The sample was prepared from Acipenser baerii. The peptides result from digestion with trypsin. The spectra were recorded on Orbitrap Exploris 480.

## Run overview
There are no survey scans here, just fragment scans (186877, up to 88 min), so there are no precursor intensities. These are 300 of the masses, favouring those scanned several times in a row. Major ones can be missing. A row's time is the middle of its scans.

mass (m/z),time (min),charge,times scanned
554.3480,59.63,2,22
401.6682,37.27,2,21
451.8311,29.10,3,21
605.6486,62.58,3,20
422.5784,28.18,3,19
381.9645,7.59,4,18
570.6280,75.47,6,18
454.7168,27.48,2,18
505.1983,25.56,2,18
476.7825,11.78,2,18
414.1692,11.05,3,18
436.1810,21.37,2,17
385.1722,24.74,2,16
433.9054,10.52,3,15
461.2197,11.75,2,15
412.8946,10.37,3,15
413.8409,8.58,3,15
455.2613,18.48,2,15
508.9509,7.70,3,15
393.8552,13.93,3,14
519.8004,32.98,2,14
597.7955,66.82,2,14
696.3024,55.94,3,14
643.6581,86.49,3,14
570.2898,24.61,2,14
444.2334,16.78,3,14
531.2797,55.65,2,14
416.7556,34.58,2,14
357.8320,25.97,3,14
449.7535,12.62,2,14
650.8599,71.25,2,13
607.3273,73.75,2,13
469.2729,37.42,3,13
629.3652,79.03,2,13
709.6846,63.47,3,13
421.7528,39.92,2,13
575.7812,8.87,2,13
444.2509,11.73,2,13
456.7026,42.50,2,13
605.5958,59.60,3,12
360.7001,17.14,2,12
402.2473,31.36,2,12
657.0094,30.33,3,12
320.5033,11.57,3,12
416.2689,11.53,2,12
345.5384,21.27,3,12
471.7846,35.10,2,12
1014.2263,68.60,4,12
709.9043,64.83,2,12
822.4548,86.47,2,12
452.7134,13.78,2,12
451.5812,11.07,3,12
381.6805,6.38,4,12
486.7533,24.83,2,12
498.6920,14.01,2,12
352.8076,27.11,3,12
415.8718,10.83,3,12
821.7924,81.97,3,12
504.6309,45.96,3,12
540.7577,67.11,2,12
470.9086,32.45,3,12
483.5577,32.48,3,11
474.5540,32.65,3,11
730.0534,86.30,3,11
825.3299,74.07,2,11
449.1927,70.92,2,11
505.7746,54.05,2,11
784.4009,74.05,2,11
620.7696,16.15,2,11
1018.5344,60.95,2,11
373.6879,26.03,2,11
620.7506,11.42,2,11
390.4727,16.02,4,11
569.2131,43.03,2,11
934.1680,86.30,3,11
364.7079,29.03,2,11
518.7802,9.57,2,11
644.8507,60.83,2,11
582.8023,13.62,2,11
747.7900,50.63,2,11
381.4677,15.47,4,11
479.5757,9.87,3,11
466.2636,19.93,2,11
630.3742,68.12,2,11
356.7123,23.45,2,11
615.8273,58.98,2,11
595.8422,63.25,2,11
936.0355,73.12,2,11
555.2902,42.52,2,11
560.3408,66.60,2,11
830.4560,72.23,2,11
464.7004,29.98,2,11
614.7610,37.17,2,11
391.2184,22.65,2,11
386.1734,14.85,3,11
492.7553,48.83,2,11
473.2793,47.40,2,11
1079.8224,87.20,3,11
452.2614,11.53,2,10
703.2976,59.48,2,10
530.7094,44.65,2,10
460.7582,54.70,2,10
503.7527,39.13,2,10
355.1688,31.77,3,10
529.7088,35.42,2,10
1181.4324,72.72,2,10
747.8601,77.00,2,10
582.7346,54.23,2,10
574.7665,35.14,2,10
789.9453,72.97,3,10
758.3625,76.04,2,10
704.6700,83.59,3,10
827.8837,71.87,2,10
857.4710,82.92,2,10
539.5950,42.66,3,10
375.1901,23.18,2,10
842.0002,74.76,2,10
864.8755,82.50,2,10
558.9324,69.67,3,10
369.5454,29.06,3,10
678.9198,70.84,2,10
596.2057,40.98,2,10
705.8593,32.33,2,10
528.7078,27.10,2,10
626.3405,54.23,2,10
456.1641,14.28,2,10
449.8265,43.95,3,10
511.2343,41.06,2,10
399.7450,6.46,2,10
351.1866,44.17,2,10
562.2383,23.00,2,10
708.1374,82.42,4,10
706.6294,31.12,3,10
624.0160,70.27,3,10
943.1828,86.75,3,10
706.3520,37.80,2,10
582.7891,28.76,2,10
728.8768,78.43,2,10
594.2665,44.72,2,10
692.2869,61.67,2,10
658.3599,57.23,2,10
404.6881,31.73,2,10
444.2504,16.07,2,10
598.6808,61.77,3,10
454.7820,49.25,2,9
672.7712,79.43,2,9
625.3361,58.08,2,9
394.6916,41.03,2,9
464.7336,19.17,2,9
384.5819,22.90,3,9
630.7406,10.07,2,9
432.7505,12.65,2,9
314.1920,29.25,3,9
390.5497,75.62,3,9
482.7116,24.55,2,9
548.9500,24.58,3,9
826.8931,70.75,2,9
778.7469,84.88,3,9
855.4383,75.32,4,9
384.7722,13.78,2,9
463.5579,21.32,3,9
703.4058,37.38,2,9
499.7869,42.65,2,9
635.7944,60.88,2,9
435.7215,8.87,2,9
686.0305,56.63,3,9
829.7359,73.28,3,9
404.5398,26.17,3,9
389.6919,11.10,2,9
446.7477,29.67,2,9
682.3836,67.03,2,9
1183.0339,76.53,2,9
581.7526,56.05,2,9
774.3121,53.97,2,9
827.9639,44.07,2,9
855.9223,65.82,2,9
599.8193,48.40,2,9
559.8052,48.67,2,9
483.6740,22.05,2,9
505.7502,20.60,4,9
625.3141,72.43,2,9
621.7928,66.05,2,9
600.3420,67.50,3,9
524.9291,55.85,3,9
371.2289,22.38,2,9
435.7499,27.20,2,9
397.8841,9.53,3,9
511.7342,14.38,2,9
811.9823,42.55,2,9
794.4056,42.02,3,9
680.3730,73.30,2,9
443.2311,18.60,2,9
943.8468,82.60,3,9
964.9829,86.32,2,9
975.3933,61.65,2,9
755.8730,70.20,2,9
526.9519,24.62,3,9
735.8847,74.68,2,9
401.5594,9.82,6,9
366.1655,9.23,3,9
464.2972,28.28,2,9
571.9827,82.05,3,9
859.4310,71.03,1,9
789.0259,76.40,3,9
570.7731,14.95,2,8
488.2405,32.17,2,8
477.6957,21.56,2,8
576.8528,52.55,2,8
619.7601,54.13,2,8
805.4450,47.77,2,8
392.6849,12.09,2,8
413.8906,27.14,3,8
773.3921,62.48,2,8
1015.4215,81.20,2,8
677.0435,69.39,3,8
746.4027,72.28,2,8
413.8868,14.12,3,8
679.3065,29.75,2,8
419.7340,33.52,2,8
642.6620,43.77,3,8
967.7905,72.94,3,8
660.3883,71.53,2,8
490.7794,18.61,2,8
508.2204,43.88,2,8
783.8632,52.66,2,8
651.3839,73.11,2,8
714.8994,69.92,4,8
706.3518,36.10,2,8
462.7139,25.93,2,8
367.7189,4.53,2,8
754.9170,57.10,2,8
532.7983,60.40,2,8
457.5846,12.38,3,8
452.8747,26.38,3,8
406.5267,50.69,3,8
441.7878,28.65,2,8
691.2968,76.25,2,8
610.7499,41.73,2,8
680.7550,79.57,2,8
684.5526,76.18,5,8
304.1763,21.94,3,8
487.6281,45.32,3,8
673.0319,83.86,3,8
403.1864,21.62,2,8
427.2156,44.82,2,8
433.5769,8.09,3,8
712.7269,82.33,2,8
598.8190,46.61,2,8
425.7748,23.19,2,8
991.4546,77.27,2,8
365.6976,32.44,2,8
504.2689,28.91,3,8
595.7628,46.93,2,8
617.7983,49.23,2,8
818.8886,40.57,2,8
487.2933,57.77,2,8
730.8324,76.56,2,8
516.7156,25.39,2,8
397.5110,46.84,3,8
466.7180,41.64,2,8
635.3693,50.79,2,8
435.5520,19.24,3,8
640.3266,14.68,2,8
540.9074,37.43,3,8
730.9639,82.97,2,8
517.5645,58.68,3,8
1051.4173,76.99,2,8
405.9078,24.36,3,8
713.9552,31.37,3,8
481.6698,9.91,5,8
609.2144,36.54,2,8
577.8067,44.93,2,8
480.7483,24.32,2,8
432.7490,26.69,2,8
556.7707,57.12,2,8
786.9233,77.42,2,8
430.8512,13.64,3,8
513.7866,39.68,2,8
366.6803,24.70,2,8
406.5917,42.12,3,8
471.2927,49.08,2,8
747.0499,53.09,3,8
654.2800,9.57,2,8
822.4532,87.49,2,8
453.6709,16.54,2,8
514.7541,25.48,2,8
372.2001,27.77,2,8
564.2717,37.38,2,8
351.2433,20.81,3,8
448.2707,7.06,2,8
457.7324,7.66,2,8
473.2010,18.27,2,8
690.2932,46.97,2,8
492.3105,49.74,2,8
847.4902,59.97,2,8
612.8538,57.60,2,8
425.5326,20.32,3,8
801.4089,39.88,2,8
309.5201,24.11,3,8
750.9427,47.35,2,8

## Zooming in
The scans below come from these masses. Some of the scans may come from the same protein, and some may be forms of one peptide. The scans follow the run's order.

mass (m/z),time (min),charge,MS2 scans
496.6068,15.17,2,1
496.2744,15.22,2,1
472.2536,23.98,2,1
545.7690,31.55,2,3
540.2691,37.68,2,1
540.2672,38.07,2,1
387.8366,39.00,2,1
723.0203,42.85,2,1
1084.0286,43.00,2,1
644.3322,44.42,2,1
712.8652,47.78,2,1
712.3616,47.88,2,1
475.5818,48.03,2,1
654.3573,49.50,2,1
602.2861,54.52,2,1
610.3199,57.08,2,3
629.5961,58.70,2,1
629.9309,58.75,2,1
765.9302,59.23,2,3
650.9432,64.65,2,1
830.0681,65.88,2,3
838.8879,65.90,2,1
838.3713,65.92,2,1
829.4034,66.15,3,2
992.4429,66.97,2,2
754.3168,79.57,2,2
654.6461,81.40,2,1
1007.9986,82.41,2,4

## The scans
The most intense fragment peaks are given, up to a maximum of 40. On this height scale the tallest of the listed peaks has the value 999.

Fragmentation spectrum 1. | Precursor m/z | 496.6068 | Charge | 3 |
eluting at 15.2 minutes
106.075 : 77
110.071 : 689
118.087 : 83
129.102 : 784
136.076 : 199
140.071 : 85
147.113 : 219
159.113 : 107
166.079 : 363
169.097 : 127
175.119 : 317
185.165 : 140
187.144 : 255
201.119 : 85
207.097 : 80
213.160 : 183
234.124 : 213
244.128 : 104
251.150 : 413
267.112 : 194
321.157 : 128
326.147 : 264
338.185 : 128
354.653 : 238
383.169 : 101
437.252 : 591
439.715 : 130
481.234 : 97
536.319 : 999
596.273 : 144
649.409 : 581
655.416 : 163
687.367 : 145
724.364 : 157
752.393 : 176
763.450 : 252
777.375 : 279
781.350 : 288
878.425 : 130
Explained peaks: y1 = 175.119, y2 = 338.185, y3 = 437.252, y4 = 536.319, y5 = 649.409, y6 = 763.450, y11^2 = 687.367, b2 = 251.150, b4 = 481.234, b5 = 596.273, b6 = 724.364, y2-NH3 = 321.157, IV-CO internal = 185.165, IV internal = 213.160, DK internal = 244.128, HE internal = 267.112, immonium H = 110.071, immonium Y = 136.076
Peptide call: IHETDKNIVVYR at M+1
ID confidence: very high
Lower-ranked matches: none close

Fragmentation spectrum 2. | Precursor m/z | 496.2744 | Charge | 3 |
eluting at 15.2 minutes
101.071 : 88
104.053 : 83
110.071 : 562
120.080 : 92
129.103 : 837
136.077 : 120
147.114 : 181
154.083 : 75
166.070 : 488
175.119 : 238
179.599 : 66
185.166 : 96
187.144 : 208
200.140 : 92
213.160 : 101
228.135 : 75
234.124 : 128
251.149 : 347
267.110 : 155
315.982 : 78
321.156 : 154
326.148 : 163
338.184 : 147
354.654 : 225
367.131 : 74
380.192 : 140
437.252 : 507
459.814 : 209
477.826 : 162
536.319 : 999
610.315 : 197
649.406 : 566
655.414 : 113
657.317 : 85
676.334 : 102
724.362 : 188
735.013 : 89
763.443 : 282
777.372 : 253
Explained peaks: y1 = 175.119, y2 = 338.184, y3 = 437.252, y4 = 536.319, y5 = 649.406, y6 = 763.443, b2 = 251.149, b3 = 380.192, b6 = 724.362, y2-NH3 = 321.156, y10-NH3^2 = 610.315, IV-CO internal = 185.166, NI-CO internal = 200.140, IV internal = 213.160, NI internal = 228.135, HE internal = 267.110, immonium H = 110.071, immonium Y = 136.077
Peptide call: IHETDKNIVVYR
ID confidence: high
Lower-ranked matches: none close

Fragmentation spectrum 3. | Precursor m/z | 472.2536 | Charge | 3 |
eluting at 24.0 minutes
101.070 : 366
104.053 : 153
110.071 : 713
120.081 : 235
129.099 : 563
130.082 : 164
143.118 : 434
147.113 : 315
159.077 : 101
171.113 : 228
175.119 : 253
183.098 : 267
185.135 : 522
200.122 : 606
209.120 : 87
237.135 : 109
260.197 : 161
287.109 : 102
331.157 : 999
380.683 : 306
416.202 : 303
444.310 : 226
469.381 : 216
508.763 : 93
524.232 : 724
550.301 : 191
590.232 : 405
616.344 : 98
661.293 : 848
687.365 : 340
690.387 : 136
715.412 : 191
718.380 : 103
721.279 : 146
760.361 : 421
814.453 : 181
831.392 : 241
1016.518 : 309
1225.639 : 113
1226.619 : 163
Explained peaks: y1 = 147.113, y4 = 550.301, y5 = 687.365, y8 = 1016.518, y8^2 = 508.763, b2 = 171.113, y10-H2O = 1225.639, y10-NH3 = 1226.619, a2 = 143.118, immonium Q = 101.070, immonium H = 110.071, immonium F = 120.081
Peptide call: VAQVSEIHFQQK at M+1
ID confidence: high
Lower-ranked matches: none close

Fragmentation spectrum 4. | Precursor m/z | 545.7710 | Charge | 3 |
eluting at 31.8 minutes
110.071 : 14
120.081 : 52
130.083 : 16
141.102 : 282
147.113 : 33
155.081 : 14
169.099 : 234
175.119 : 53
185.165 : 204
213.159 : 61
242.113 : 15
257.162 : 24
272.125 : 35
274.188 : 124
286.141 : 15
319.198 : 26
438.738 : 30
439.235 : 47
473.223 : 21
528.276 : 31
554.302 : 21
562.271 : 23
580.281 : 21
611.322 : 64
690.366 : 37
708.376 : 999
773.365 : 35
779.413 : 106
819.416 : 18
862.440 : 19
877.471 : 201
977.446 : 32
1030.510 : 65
Explained peaks: none made
Peptide call: not identified

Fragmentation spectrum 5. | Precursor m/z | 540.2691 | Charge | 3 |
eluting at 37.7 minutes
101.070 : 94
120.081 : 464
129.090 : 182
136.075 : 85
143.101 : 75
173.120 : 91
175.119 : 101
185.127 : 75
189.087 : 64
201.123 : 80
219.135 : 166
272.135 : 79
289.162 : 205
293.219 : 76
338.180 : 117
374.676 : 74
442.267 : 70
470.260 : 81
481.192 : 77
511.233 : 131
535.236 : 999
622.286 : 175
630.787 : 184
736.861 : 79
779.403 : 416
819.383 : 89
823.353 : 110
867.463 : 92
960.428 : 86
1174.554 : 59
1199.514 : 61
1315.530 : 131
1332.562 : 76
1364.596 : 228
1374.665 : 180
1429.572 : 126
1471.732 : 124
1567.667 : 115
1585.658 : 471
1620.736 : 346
Explained peaks: y7 = 823.353, y8 = 960.428, y10 = 1174.554, y12 = 1374.665, y13 = 1471.732, immonium F = 120.081
Peptide call: FPSLLTHNENMSTK
ID confidence: high
Lower-ranked matches: none close

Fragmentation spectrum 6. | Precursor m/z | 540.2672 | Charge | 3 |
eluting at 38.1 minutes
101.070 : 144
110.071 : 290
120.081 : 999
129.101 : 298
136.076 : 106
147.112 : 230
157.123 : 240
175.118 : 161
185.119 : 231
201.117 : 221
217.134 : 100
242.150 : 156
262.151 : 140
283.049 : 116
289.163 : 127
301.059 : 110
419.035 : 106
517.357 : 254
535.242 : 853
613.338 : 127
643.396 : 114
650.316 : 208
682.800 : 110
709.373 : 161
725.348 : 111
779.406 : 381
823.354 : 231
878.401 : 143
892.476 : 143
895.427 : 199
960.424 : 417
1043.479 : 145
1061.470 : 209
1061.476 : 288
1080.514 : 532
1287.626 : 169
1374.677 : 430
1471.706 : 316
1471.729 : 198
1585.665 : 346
Same precursor as scan 5 and at about the same time. Recurring here: scan 5's y7, y8, y12 and y13.
Explained peaks: y1 = 147.112, y7 = 823.354, y8 = 960.424, y9 = 1061.470, y11 = 1287.626, y12 = 1374.677, y13 = 1471.729, y1-H2O = 129.101, b8-H2O = 892.476, a2 = 217.134, immonium H = 110.071, immonium F = 120.081
Peptide call: FPSLLTHNENMSTK
ID confidence: very high
Lower-ranked matches: none close

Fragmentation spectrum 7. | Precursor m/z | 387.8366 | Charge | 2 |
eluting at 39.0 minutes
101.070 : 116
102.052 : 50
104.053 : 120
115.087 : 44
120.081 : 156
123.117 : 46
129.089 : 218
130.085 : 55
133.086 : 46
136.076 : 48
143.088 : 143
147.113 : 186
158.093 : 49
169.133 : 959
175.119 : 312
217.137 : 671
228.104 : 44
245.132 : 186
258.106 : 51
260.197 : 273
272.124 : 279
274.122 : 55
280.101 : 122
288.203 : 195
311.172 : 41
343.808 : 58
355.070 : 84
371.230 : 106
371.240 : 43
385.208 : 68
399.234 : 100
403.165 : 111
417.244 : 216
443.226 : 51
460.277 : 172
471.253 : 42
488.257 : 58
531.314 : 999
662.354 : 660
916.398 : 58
Explained peaks: none made
Peptide call: unknown

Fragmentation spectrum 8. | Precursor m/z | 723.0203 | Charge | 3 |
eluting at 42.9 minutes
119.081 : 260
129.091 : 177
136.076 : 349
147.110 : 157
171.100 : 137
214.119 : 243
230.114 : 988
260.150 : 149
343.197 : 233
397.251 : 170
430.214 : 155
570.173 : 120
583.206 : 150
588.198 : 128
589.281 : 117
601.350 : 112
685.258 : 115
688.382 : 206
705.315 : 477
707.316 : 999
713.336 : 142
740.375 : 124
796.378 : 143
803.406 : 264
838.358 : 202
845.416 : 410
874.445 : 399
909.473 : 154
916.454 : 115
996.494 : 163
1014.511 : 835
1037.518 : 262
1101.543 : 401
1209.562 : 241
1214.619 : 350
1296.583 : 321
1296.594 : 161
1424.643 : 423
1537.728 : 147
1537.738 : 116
Explained peaks: y1 = 147.110, y3 = 397.251, y5 = 688.382, y6 = 803.406, y7 = 874.445, y8 = 1037.518, y10 = 1209.562, y11 = 1296.583, y13 = 1424.643, y14 = 1537.728, b2 = 214.119, b11 = 1014.511, b11-H2O = 996.494, immonium Y = 136.076
Peptide call: VNNSTILGASGDYADYQHLK at M+1
ID confidence: very high
Lower-ranked matches: none close

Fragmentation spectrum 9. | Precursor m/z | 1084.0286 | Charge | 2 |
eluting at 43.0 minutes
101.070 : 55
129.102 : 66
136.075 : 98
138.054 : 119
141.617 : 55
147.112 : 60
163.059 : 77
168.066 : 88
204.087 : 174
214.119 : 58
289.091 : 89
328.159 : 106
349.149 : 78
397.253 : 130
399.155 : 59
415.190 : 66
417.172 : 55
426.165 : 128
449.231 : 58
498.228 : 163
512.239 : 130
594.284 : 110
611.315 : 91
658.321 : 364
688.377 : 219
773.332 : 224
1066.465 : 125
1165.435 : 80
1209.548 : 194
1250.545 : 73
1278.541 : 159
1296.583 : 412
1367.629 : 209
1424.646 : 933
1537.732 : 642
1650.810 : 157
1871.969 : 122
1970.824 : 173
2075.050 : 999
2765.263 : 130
Explained peaks: y1 = 147.112, y3 = 397.253, y5 = 688.377, y10 = 1209.548, y11 = 1296.583, y12 = 1367.629, y13 = 1424.646, y14 = 1537.732, y15 = 1650.810, b2 = 214.119, b3 = 328.159, b4 = 415.190, y1-H2O = 129.102, b5-H2O = 498.228, b6-H2O = 611.315, NNST internal = 417.172, immonium Q = 101.070, immonium Y = 136.075
Peptide call: VNNSTILGASGDYADYQHLK at M+1
ID confidence: very high
Lower-ranked matches: none close

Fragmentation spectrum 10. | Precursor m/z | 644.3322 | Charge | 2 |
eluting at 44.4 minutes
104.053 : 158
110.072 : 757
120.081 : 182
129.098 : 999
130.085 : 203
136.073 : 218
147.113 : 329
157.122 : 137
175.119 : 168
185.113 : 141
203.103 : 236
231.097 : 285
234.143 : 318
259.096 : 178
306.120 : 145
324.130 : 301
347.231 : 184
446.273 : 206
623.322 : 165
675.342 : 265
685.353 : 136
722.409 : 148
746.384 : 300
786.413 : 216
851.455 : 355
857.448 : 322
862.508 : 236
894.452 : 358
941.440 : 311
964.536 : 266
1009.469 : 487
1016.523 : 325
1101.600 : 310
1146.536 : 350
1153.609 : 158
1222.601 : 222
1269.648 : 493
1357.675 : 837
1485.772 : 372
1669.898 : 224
Explained peaks: y1 = 147.113, y2 = 234.143, y3 = 347.231, y6 = 722.409, y7 = 851.455, y8 = 964.536, y9 = 1101.600, b3 = 324.130, b8 = 941.440, y1-NH3 = 130.085, b3-H2O = 306.120, immonium H = 110.072, immonium F = 120.081
Peptide call: EGHLEFIDISK
ID confidence: very high
Lower-ranked matches: none close

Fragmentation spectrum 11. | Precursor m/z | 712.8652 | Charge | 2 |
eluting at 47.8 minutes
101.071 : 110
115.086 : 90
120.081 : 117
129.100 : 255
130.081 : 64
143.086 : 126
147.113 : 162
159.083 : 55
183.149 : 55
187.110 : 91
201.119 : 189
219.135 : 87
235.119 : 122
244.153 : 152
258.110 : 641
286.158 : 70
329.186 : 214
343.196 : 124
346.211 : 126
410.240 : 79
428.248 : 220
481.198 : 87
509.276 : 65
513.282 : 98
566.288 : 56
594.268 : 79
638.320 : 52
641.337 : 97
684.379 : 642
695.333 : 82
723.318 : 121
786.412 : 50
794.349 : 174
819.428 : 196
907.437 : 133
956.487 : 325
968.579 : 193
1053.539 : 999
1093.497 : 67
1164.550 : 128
Explained peaks: y1 = 147.113, y7 = 819.428, y8 = 956.487, y9 = 1053.539, b3 = 258.110, b10 = 1093.497, a2 = 115.086, PHMDI internal = 594.268
Peptide call: AADIPHMDIEALK at M+1
ID confidence: very high
Lower-ranked matches: none close

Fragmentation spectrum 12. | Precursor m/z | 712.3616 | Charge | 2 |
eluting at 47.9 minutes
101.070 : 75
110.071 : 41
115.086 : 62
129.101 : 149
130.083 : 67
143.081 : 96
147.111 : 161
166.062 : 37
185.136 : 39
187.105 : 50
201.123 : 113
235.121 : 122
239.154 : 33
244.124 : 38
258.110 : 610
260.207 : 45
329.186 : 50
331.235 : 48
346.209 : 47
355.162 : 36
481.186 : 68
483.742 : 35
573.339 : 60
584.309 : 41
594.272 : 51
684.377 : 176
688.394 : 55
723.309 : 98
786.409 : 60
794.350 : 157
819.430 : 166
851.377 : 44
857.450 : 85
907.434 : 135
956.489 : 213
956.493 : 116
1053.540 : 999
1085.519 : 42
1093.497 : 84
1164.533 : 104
Explained peaks: y1 = 147.111, y3 = 331.235, y6 = 688.394, y7 = 819.430, y8 = 956.489, y9 = 1053.540, b2 = 143.081, b3 = 258.110, b8 = 851.377, b10 = 1093.497, b11 = 1164.533, y1-H2O = 129.101, a2 = 115.086, PH internal = 235.121, PHMD internal = 481.186, PHMDI internal = 594.272, PHMDIE internal = 723.309, immonium H = 110.071
Peptide call: AADIPHMDIEALK
ID confidence: high
Lower-ranked matches: none close

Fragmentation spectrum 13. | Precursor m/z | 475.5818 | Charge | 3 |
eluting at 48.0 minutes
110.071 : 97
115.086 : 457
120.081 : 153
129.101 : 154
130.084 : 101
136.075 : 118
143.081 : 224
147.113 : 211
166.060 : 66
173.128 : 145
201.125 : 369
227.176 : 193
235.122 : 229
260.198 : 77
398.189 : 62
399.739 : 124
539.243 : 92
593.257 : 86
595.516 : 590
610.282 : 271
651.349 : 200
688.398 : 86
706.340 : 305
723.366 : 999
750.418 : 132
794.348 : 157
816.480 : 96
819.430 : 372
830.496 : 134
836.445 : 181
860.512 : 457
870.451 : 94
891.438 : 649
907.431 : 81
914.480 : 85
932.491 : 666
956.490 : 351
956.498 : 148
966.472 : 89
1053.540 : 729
Explained peaks: y1 = 147.113, y2 = 260.198, y7 = 819.430, y8 = 956.490, y9 = 1053.540, b2 = 143.081, y1-H2O = 129.101, y1-NH3 = 130.084, a2 = 115.086, immonium H = 110.071
Peptide call: AADIPHMDIEALK at M+1
ID confidence: very high
Lower-ranked matches: none close

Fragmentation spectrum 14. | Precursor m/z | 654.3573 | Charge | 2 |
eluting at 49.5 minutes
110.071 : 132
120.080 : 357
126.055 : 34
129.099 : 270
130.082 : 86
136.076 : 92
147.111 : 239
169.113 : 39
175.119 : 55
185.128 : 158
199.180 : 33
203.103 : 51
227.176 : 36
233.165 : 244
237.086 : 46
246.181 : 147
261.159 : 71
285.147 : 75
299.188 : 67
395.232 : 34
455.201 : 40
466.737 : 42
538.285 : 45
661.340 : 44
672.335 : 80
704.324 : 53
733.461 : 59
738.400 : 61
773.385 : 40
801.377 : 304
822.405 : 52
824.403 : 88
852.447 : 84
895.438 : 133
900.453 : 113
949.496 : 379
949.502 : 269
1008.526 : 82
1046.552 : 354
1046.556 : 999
Explained peaks: y1 = 147.111, y2 = 246.181, y4 = 538.285, y6 = 738.400, y7 = 852.447, y8 = 949.496, y9 = 1046.552, b2 = 261.159, y8-NH3^2 = 466.737, a2 = 233.165, PPNSLY internal = 672.335, PNSLYE internal = 704.324, immonium F = 120.080, immonium Y = 136.076
Peptide call: FLPPNSLYEVK at M+1
ID confidence: very high
Lower-ranked matches: none close

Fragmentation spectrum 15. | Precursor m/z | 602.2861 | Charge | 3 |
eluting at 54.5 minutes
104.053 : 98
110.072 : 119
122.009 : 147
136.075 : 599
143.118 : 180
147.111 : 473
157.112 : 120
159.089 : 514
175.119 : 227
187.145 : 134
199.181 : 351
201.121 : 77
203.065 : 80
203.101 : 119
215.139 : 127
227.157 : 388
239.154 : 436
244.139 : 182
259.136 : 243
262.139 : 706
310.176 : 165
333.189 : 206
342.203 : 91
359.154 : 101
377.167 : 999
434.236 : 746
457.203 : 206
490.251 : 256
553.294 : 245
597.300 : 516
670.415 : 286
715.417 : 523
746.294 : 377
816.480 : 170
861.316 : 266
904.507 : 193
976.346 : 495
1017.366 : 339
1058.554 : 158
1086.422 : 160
Explained peaks: y1 = 175.119, y3 = 333.189, y4 = 434.236, y5 = 597.300, y6 = 746.294, y7 = 861.316, y8 = 976.346, b7 = 715.417, b10 = 1058.554, immonium M = 104.053, immonium Y = 136.075
Peptide call: KLLTMAGIDDC[Methylthio]YTSAR at M+1
ID confidence: very high
Lower-ranked matches: none close

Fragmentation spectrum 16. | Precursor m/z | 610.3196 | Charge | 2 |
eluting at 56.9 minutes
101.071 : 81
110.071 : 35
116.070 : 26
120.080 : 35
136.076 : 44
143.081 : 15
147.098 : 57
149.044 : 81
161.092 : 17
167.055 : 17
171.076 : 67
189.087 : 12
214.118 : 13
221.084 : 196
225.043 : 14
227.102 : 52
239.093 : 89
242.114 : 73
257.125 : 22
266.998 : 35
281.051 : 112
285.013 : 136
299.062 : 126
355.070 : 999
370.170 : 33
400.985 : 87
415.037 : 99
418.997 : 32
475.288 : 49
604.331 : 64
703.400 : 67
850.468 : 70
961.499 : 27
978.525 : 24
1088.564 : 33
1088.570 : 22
Explained peaks: y4 = 475.288, y5 = 604.331, y6 = 703.400, y7 = 850.468, y8 = 978.525, b2 = 242.114, b3 = 370.170, y8-NH3 = 961.499, y9-H2O = 1088.570, a2 = 214.118, immonium Q = 101.071, immonium F = 120.080
Peptide call: [Acetyl]-AQQFVESQIK
ID confidence: very high
Lower-ranked matches: none close

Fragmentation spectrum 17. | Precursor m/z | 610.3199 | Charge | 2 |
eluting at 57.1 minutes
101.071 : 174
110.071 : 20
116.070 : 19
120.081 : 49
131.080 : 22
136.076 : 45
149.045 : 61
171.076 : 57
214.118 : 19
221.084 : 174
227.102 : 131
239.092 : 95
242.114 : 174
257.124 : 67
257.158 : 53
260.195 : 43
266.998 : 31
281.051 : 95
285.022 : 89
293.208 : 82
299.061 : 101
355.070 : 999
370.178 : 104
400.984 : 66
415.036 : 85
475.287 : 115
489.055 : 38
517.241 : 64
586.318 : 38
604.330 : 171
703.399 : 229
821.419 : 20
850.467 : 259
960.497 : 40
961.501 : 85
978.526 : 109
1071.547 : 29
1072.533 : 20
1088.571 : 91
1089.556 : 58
The same precursor as scan 16 and at about the same time. Recurring here: that scan's b2, y4, y5, y6, y7 and y8.
Explained peaks: y2 = 260.195, y4 = 475.287, y5 = 604.330, y6 = 703.399, y7 = 850.467, y8 = 978.526, b2 = 242.114, b4 = 517.241, y5-H2O = 586.318, y8-NH3 = 961.501, y9-H2O = 1088.571, y9-NH3 = 1089.556, a2 = 214.118, immonium Q = 101.071, immonium F = 120.081
Peptide call: [Acetyl]-AQQFVESQIK
ID confidence: very high
Lower-ranked matches: none close

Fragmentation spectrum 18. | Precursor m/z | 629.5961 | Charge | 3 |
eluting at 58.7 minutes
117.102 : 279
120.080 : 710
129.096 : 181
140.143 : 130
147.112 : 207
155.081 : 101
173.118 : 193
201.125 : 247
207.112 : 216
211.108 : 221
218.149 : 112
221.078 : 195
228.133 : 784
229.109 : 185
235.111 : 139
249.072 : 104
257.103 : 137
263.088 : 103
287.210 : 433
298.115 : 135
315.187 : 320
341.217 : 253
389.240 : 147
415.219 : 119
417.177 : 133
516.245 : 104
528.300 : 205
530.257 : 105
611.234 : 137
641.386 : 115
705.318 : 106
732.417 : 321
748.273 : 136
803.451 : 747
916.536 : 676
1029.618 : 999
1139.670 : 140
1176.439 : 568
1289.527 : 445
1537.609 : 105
Explained peaks: y1 = 147.112, y2 = 218.149, y6 = 748.273, y10 = 1176.439, y11 = 1289.527, y13 = 1537.609, b2 = 235.111, y2-NH3 = 201.125, a2 = 207.112, immonium F = 120.080
Peptide call: FSIC[Methylthio]VLGDQQHC[Methylthio]DEAK at M+2
ID confidence: high
Lower-ranked matches: none close

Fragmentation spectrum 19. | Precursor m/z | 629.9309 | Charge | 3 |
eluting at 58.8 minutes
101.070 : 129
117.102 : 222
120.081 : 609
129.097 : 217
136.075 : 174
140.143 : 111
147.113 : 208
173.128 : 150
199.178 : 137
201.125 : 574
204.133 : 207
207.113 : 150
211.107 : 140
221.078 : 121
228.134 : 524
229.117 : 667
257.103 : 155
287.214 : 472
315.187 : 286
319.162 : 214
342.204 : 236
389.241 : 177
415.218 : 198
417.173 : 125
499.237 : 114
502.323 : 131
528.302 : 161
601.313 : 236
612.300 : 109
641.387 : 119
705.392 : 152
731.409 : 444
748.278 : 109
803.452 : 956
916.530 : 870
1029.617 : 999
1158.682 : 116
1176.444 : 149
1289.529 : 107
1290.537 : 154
Explained peaks: y1 = 147.113, y6 = 748.278, y10 = 1176.444, y11 = 1289.529, y2-NH3 = 201.125, a2 = 207.113, immonium Q = 101.070, immonium F = 120.081, y11 iso1 = 1290.537
Peptide call: FSIC[Methylthio]VLGDQQHC[Methylthio]DEAK at M+3
ID confidence: moderate
Lower-ranked matches: none close

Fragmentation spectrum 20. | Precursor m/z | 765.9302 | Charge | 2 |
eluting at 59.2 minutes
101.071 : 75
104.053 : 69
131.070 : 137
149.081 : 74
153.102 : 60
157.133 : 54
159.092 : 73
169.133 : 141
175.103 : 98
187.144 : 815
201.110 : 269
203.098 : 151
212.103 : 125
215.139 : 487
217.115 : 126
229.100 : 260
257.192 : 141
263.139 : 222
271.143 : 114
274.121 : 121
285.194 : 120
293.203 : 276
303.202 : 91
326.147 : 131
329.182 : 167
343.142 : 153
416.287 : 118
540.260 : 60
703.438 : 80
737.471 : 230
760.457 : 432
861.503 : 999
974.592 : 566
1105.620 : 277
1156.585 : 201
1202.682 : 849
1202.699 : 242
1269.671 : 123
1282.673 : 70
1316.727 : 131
Explained peaks: y3 = 303.202, y4 = 416.287, y7 = 703.438, y8 = 760.457, y9 = 861.503, y10 = 974.592, y11 = 1105.620, y12 = 1202.682, y13 = 1316.727, b2 = 215.139, b3 = 329.182, y3-H2O = 285.194, a2 = 187.144, NP internal = 212.103, PM internal = 229.100, NPM internal = 343.142, immonium M = 104.053
Peptide call: TLNPMITGTSVLGVK
ID confidence: very high
Lower-ranked matches: none close

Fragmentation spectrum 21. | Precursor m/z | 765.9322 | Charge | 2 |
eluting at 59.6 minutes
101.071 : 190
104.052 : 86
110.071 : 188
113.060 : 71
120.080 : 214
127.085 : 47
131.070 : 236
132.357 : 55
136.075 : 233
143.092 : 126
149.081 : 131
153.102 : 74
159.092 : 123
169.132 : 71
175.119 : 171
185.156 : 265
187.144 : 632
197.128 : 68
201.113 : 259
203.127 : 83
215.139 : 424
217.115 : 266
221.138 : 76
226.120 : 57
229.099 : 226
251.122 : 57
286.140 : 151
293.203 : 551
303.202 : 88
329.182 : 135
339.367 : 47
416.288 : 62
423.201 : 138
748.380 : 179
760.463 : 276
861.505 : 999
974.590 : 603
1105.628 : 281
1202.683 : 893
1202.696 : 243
The same precursor as scan 20 and at about the same time. Recurring here: that scan's b3, y3, y4, y8, y9, y10, y11 and y12.
Explained peaks: y3 = 303.202, y4 = 416.288, y8 = 760.463, y9 = 861.505, y10 = 974.590, y11 = 1105.628, y12 = 1202.683, b2 = 215.139, b3 = 329.182, b2-H2O = 197.128, a2 = 187.144, PM internal = 229.099, immonium M = 104.052
Peptide call: TLNPMITGTSVLGVK
ID confidence: very high
Lower-ranked matches: none close

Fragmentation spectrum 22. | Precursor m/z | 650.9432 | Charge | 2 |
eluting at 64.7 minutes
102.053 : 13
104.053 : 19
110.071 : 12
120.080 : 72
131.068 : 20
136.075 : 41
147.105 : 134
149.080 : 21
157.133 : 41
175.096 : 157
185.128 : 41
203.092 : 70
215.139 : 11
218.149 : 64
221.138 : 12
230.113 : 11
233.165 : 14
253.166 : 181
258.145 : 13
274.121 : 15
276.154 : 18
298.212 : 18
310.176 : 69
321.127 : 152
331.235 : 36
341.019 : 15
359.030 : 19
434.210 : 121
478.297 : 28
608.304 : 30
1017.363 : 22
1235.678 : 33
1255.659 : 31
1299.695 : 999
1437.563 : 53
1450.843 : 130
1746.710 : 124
Explained peaks: none made
Peptide call: unknown

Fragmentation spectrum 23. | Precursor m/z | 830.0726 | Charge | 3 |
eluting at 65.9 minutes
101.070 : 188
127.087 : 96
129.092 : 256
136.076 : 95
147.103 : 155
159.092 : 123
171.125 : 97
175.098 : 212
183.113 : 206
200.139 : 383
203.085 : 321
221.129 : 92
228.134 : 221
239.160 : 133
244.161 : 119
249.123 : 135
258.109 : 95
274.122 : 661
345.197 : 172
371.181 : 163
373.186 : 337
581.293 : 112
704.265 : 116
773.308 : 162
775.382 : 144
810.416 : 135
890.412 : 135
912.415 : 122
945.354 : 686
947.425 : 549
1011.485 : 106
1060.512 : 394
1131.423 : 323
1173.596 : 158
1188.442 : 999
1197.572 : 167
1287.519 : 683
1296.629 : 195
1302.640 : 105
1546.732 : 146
Explained peaks: y2 = 244.161, y5 = 581.293, y7 = 775.382, y8 = 890.412, y9 = 947.425, y10 = 1060.512, y11 = 1173.596, y12 = 1302.640, y14 = 1546.732, b2 = 228.134, b7-H2O = 810.416, b11-H2O = 1296.629, a1 = 101.070, a2 = 200.139, immonium Y = 136.076
Peptide call: QVIEQMVIDEELLGDGHSYSPK at M+1
ID confidence: high
Lower-ranked matches: none close

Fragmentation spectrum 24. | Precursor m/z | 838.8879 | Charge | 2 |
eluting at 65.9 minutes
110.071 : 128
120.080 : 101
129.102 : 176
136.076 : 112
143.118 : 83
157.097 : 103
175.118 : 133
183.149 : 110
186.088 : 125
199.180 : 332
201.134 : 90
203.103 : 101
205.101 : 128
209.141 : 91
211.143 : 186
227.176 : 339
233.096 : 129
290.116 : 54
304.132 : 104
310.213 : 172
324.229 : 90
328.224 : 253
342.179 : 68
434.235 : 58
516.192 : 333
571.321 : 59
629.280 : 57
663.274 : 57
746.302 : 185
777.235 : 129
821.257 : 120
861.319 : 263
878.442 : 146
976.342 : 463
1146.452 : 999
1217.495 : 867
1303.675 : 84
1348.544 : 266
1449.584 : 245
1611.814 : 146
Explained peaks: y1 = 175.118, y4 = 434.235, y6 = 746.302, y7 = 861.319, y8 = 976.342, y10 = 1146.452, y11 = 1217.495, y12 = 1348.544, y13 = 1449.584, b2 = 227.176, b3 = 328.224, b3-H2O = 310.213, a2 = 199.180, TM-CO internal = 205.101, TM internal = 233.096, TMA internal = 304.132, immonium Y = 136.076
Peptide call: LLTMAGIDDC[Methylthio]YTSAR at M+1
ID confidence: high
Lower-ranked matches: none close

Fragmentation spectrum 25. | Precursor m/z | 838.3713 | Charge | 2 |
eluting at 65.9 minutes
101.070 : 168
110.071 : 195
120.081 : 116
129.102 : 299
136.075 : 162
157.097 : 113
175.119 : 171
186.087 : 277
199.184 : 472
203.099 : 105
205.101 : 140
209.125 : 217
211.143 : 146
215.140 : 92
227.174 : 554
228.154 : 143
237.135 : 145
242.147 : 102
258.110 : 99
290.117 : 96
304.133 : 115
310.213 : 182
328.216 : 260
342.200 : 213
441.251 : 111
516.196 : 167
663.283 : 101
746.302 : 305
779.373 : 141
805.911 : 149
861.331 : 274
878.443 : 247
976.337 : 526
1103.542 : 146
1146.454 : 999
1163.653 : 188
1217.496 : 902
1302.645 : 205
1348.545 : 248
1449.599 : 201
Explained peaks: y1 = 175.119, y6 = 746.302, y7 = 861.331, y8 = 976.337, y10 = 1146.454, y11 = 1217.496, y12 = 1348.545, y13 = 1449.599, b2 = 227.174, b3-H2O = 310.213, b4-H2O = 441.251, a2 = 199.184, LT internal = 215.140, TMA internal = 304.133, immonium Y = 136.075
Peptide call: LLTMAGIDDC[Methylthio]YTSAR
ID confidence: high
Lower-ranked matches: none close

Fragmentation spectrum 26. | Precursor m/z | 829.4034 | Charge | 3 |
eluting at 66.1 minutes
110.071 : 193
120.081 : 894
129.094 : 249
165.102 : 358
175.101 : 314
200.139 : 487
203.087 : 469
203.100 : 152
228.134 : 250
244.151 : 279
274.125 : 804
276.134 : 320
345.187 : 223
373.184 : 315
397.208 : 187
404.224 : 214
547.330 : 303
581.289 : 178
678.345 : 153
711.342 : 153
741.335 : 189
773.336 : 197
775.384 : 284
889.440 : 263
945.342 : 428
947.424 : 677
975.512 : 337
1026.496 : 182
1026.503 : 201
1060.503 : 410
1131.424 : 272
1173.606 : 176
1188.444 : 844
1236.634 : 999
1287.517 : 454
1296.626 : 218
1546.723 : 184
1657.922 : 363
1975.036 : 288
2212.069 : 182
Explained peaks: y7 = 775.384, y9 = 947.424, y10 = 1060.503, y11 = 1173.606, y14 = 1546.723, b5 = 581.289, immonium H = 110.071
Peptide call: [Gln->pyro-Glu]-QVIEQM[Oxidation]VIDEELLGDGHSYSPK
ID confidence: high
Lower-ranked matches: none close

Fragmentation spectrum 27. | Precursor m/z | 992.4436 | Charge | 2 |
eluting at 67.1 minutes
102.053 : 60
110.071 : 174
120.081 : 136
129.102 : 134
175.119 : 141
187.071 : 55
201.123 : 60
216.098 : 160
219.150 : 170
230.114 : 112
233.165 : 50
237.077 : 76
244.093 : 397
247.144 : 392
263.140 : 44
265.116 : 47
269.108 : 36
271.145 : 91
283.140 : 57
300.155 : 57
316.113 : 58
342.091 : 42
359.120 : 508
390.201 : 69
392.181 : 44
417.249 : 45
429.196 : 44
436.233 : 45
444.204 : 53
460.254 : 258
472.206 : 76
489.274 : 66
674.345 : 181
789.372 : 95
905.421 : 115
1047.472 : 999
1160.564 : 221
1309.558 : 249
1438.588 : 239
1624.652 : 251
Explained peaks: y1 = 175.119, y4 = 460.254, y6 = 674.345, y7 = 789.372, y11 = 1047.472, y12 = 1160.564, y13 = 1309.558, y14 = 1438.588, y16 = 1624.652, b2 = 247.144, b4 = 417.249, a2 = 219.150, GE internal = 187.071, IGE internal = 300.155, GEE internal = 316.113, IGEE internal = 429.196, immonium F = 120.081
Peptide call: VFIGEEC[Methylthio]IGGGSDVDGLDR
ID confidence: very high
Lower-ranked matches: none close

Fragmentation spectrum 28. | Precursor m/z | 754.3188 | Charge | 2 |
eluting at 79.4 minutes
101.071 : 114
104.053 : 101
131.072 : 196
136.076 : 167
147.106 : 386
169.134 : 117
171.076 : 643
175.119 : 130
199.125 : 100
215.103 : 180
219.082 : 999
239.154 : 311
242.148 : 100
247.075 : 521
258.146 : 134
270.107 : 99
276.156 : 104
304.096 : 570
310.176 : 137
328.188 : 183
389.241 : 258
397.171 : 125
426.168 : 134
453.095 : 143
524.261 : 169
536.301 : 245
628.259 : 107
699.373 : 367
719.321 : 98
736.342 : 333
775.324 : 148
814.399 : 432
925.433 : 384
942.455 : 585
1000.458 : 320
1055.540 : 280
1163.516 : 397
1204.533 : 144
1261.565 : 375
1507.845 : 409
Explained peaks: y2 = 276.156, y3 = 389.241, y4 = 536.301, y5 = 699.373, y6 = 814.399, y7 = 942.455, y8 = 1055.540, y9 = 1204.533, y10 = 1261.565, b2 = 247.075, b3 = 304.096, b4 = 453.095, y2-H2O = 258.146, y7-NH3 = 925.433, a2 = 219.082, IQ internal = 242.148, DYF internal = 426.168, immonium Q = 101.071, immonium M = 104.053, immonium Y = 136.076
Peptide call: DMGC[Methylthio]IQDYFLEK
ID confidence: very high
Lower-ranked matches: none close

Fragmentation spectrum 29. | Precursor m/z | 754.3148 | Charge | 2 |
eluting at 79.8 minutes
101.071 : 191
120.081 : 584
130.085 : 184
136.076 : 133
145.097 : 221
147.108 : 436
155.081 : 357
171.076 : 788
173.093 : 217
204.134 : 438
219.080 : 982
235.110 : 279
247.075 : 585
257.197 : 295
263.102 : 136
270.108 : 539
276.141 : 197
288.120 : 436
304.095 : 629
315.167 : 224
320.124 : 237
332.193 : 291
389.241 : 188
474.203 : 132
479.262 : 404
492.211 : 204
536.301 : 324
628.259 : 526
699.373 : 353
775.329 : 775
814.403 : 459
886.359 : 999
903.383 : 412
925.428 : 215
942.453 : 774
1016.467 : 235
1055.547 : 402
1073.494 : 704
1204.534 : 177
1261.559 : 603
The same precursor as scan 28 and at about the same time. The peaks in common include scan 28's y3, y4, y5, y6, y7, y8, y9 and y10.
Explained peaks: y3 = 389.241, y4 = 536.301, y5 = 699.373, y6 = 814.403, y7 = 942.453, y8 = 1055.547, y9 = 1204.534, y10 = 1261.559, b2 = 247.075, b3 = 304.095, y1-NH3 = 130.085, y7-NH3 = 925.428, a2 = 219.080, immonium Q = 101.071, immonium F = 120.081, immonium Y = 136.076
Peptide call: DMGC[Methylthio]IQDYFLEK
ID confidence: very high
Lower-ranked matches: none close
Another precursor seems to contribute: ATDFGIQFC[Methylthio]FQGK (2+), giving b2 = 173.093, y2 = 204.134, b3 = 288.120, y3 = 332.193, y4 = 479.262, b5 = 492.211, y5 = 628.259, y6 = 775.329, y7 = 903.383, y8 = 1016.467, y9 = 1073.494

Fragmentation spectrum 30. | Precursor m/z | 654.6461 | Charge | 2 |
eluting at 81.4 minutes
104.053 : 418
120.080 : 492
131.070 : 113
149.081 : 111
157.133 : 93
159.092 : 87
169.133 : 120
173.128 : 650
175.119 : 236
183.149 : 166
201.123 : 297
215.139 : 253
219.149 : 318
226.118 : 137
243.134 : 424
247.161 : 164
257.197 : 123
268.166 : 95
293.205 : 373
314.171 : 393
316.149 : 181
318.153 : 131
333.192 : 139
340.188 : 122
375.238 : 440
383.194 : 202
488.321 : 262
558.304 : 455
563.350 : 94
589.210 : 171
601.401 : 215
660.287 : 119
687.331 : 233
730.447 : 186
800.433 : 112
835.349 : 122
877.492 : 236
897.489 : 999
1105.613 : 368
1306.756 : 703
Explained peaks: none made
Peptide call: no confident match

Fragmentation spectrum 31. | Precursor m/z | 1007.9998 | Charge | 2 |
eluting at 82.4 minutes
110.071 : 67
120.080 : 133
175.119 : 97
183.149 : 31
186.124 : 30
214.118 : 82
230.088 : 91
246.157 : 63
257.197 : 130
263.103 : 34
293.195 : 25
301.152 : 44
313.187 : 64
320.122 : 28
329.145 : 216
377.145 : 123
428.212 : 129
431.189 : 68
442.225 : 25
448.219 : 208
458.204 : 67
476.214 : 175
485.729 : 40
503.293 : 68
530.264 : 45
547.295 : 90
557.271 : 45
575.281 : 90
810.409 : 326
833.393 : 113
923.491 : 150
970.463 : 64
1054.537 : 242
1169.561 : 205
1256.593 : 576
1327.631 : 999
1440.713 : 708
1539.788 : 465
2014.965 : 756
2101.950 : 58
Explained peaks: y1 = 175.119, y2 = 246.157, y5 = 503.293, y8 = 810.409, y9 = 923.491, y10 = 1054.537, y11 = 1169.561, y12 = 1256.593, y13 = 1327.631, y14 = 1440.713, y15 = 1539.788, b2 = 263.103, b3 = 320.122, b4 = 377.145, b5 = 476.214, b6 = 575.281, b5-H2O = 458.204, b6-H2O = 557.271, a5 = 448.219, GGV internal = 214.118, GGVV internal = 313.187, DGGV internal = 329.145, immonium F = 120.080
Peptide call: FDGGVVIASDMLGSYGSLAR
ID confidence: very high
Lower-ranked matches: none close

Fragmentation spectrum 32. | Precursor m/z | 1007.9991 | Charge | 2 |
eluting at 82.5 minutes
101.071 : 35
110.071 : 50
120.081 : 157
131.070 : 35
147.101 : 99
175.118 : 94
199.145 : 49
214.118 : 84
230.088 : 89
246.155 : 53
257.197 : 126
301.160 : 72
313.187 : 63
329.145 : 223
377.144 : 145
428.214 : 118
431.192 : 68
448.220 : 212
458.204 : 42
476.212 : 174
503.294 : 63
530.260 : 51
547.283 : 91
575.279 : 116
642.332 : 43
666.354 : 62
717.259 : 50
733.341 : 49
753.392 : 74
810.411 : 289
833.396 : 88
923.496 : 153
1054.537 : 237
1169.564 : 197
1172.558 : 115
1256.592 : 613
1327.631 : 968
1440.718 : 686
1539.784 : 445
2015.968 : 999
The same precursor as scan 31 and at about the same time. The peaks in common include that scan's y8, y9, y10, y11, y12, y13, y14 and y15.
Explained peaks: y1 = 175.118, y2 = 246.155, y5 = 503.294, y6 = 666.354, y7 = 753.392, y8 = 810.411, y9 = 923.496, y10 = 1054.537, y11 = 1169.564, y12 = 1256.592, y13 = 1327.631, y14 = 1440.718, y15 = 1539.784, b4 = 377.144, b5 = 476.212, b6 = 575.279, b5-H2O = 458.204, a5 = 448.220, VV internal = 199.145, GGV internal = 214.118, GGVV internal = 313.187, DGGV internal = 329.145, immonium F = 120.081
Peptide call: FDGGVVIASDMLGSYGSLAR
ID confidence: very high
Lower-ranked matches: none close

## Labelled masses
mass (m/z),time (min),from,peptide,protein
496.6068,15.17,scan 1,IHETDKNIVVYR at M+1,6-pyruvoyl tetrahydrobiopterin synthase (A0A444U8M2)
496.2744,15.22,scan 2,IHETDKNIVVYR,6-pyruvoyl tetrahydrobiopterin synthase (A0A444U8M2)
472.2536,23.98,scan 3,VAQVSEIHFQQK at M+1,Erlin-1 (A0A444UNX6)
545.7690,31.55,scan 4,not assigned,-
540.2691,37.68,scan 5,FPSLLTHNENMSTK,Large ribosomal subunit protein uL1 (A0A444UUB7)
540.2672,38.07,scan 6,FPSLLTHNENMSTK,Large ribosomal subunit protein uL1 (A0A444UUB7)
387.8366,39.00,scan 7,not assigned,-
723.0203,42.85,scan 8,VNNSTILGASGDYADYQHLK at M+1,Proteasome subunit beta (A0A444URC1)
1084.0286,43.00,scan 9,VNNSTILGASGDYADYQHLK at M+1,Proteasome subunit beta (A0A444URC1)
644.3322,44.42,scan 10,EGHLEFIDISK,Glutaredoxin-1 (A0A662YMS6)
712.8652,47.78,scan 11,AADIPHMDIEALK at M+1,Large ribosomal subunit protein uL1 (A0A444UUB7)
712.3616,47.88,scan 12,AADIPHMDIEALK,Large ribosomal subunit protein uL1 (A0A444UUB7)
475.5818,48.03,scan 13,AADIPHMDIEALK at M+1,Large ribosomal subunit protein uL1 (A0A444UUB7)
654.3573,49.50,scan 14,FLPPNSLYEVK at M+1,6-pyruvoyl tetrahydrobiopterin synthase (A0A444U8M2)
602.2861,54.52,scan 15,KLLTMAGIDDC[Methylthio]YTSAR at M+1,rps2
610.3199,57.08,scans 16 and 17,[Acetyl]-AQQFVESQIK,Glutaredoxin-1 (A0A662YMS6)
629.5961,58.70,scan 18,FSIC[Methylthio]VLGDQQHC[Methylthio]DEAK at M+2,Large ribosomal subunit protein uL1 (A0A444UUB7)
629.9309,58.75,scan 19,FSIC[Methylthio]VLGDQQHC[Methylthio]DEAK at M+3 (uncertain),"Large ribosomal subunit protein uL1 (A0A444UUB7), if the peptide is right"
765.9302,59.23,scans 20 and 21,TLNPMITGTSVLGVK,Proteasome subunit beta (A0A444URC1)
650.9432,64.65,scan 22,not assigned,-
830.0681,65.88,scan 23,QVIEQMVIDEELLGDGHSYSPK at M+1,Proteasome subunit beta (A0A444URC1)
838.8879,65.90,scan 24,LLTMAGIDDC[Methylthio]YTSAR at M+1,rps2
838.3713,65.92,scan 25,LLTMAGIDDC[Methylthio]YTSAR,rps2
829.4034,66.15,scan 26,[Gln->pyro-Glu]-QVIEQM[Oxidation]VIDEELLGDGHSYSPK,Proteasome subunit beta (A0A444URC1)
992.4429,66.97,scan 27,VFIGEEC[Methylthio]IGGGSDVDGLDR,Glutaredoxin-1 (A0A662YMS6)
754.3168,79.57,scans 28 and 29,DMGC[Methylthio]IQDYFLEK,Glutaredoxin-1 (A0A662YMS6)
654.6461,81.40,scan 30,not assigned,-
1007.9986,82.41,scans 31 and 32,FDGGVVIASDMLGSYGSLAR,Proteasome subunit beta (A0A444URC1)

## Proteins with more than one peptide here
- Scans 1, 2 and 14: 2 peptides of 6-pyruvoyl tetrahydrobiopterin synthase (EOD39_1733, A0A444U8M2, Acipenser ruthenus). These scans cover residues 55-77 of its 79 residues.
- Scans 5, 6, 11, 12, 13 and 18: 3 peptides of Large ribosomal subunit protein uL1 (EOD39_20842, A0A444UUB7, Acipenser ruthenus). These scans cover residues 55-68 and 180-208 of its 1169 residues. Scan 19 may belong here too.
- Scans 8, 9, 20, 21, 23, 26, 31 and 32: 4 peptides of Proteasome subunit beta (EOD39_21928, A0A444URC1, Acipenser ruthenus). These scans cover residues 40-74 and 84-125 of its 197 residues.
- Scans 10, 16, 17, 27, 28 and 29: 4 peptides of Glutaredoxin-1 (EOD39_14568, A0A662YMS6, Acipenser ruthenus). These scans cover residues 2-11, 40-50, 53-64 and 73-91 of its 106 residues.
- Scans 15, 24 and 25: 2 peptides of Small ribosomal subunit protein uS5 (rps2, A0AAD8G5N9, Acipenser oxyrinchus). These scans cover residues 197-212 of its 278 residues.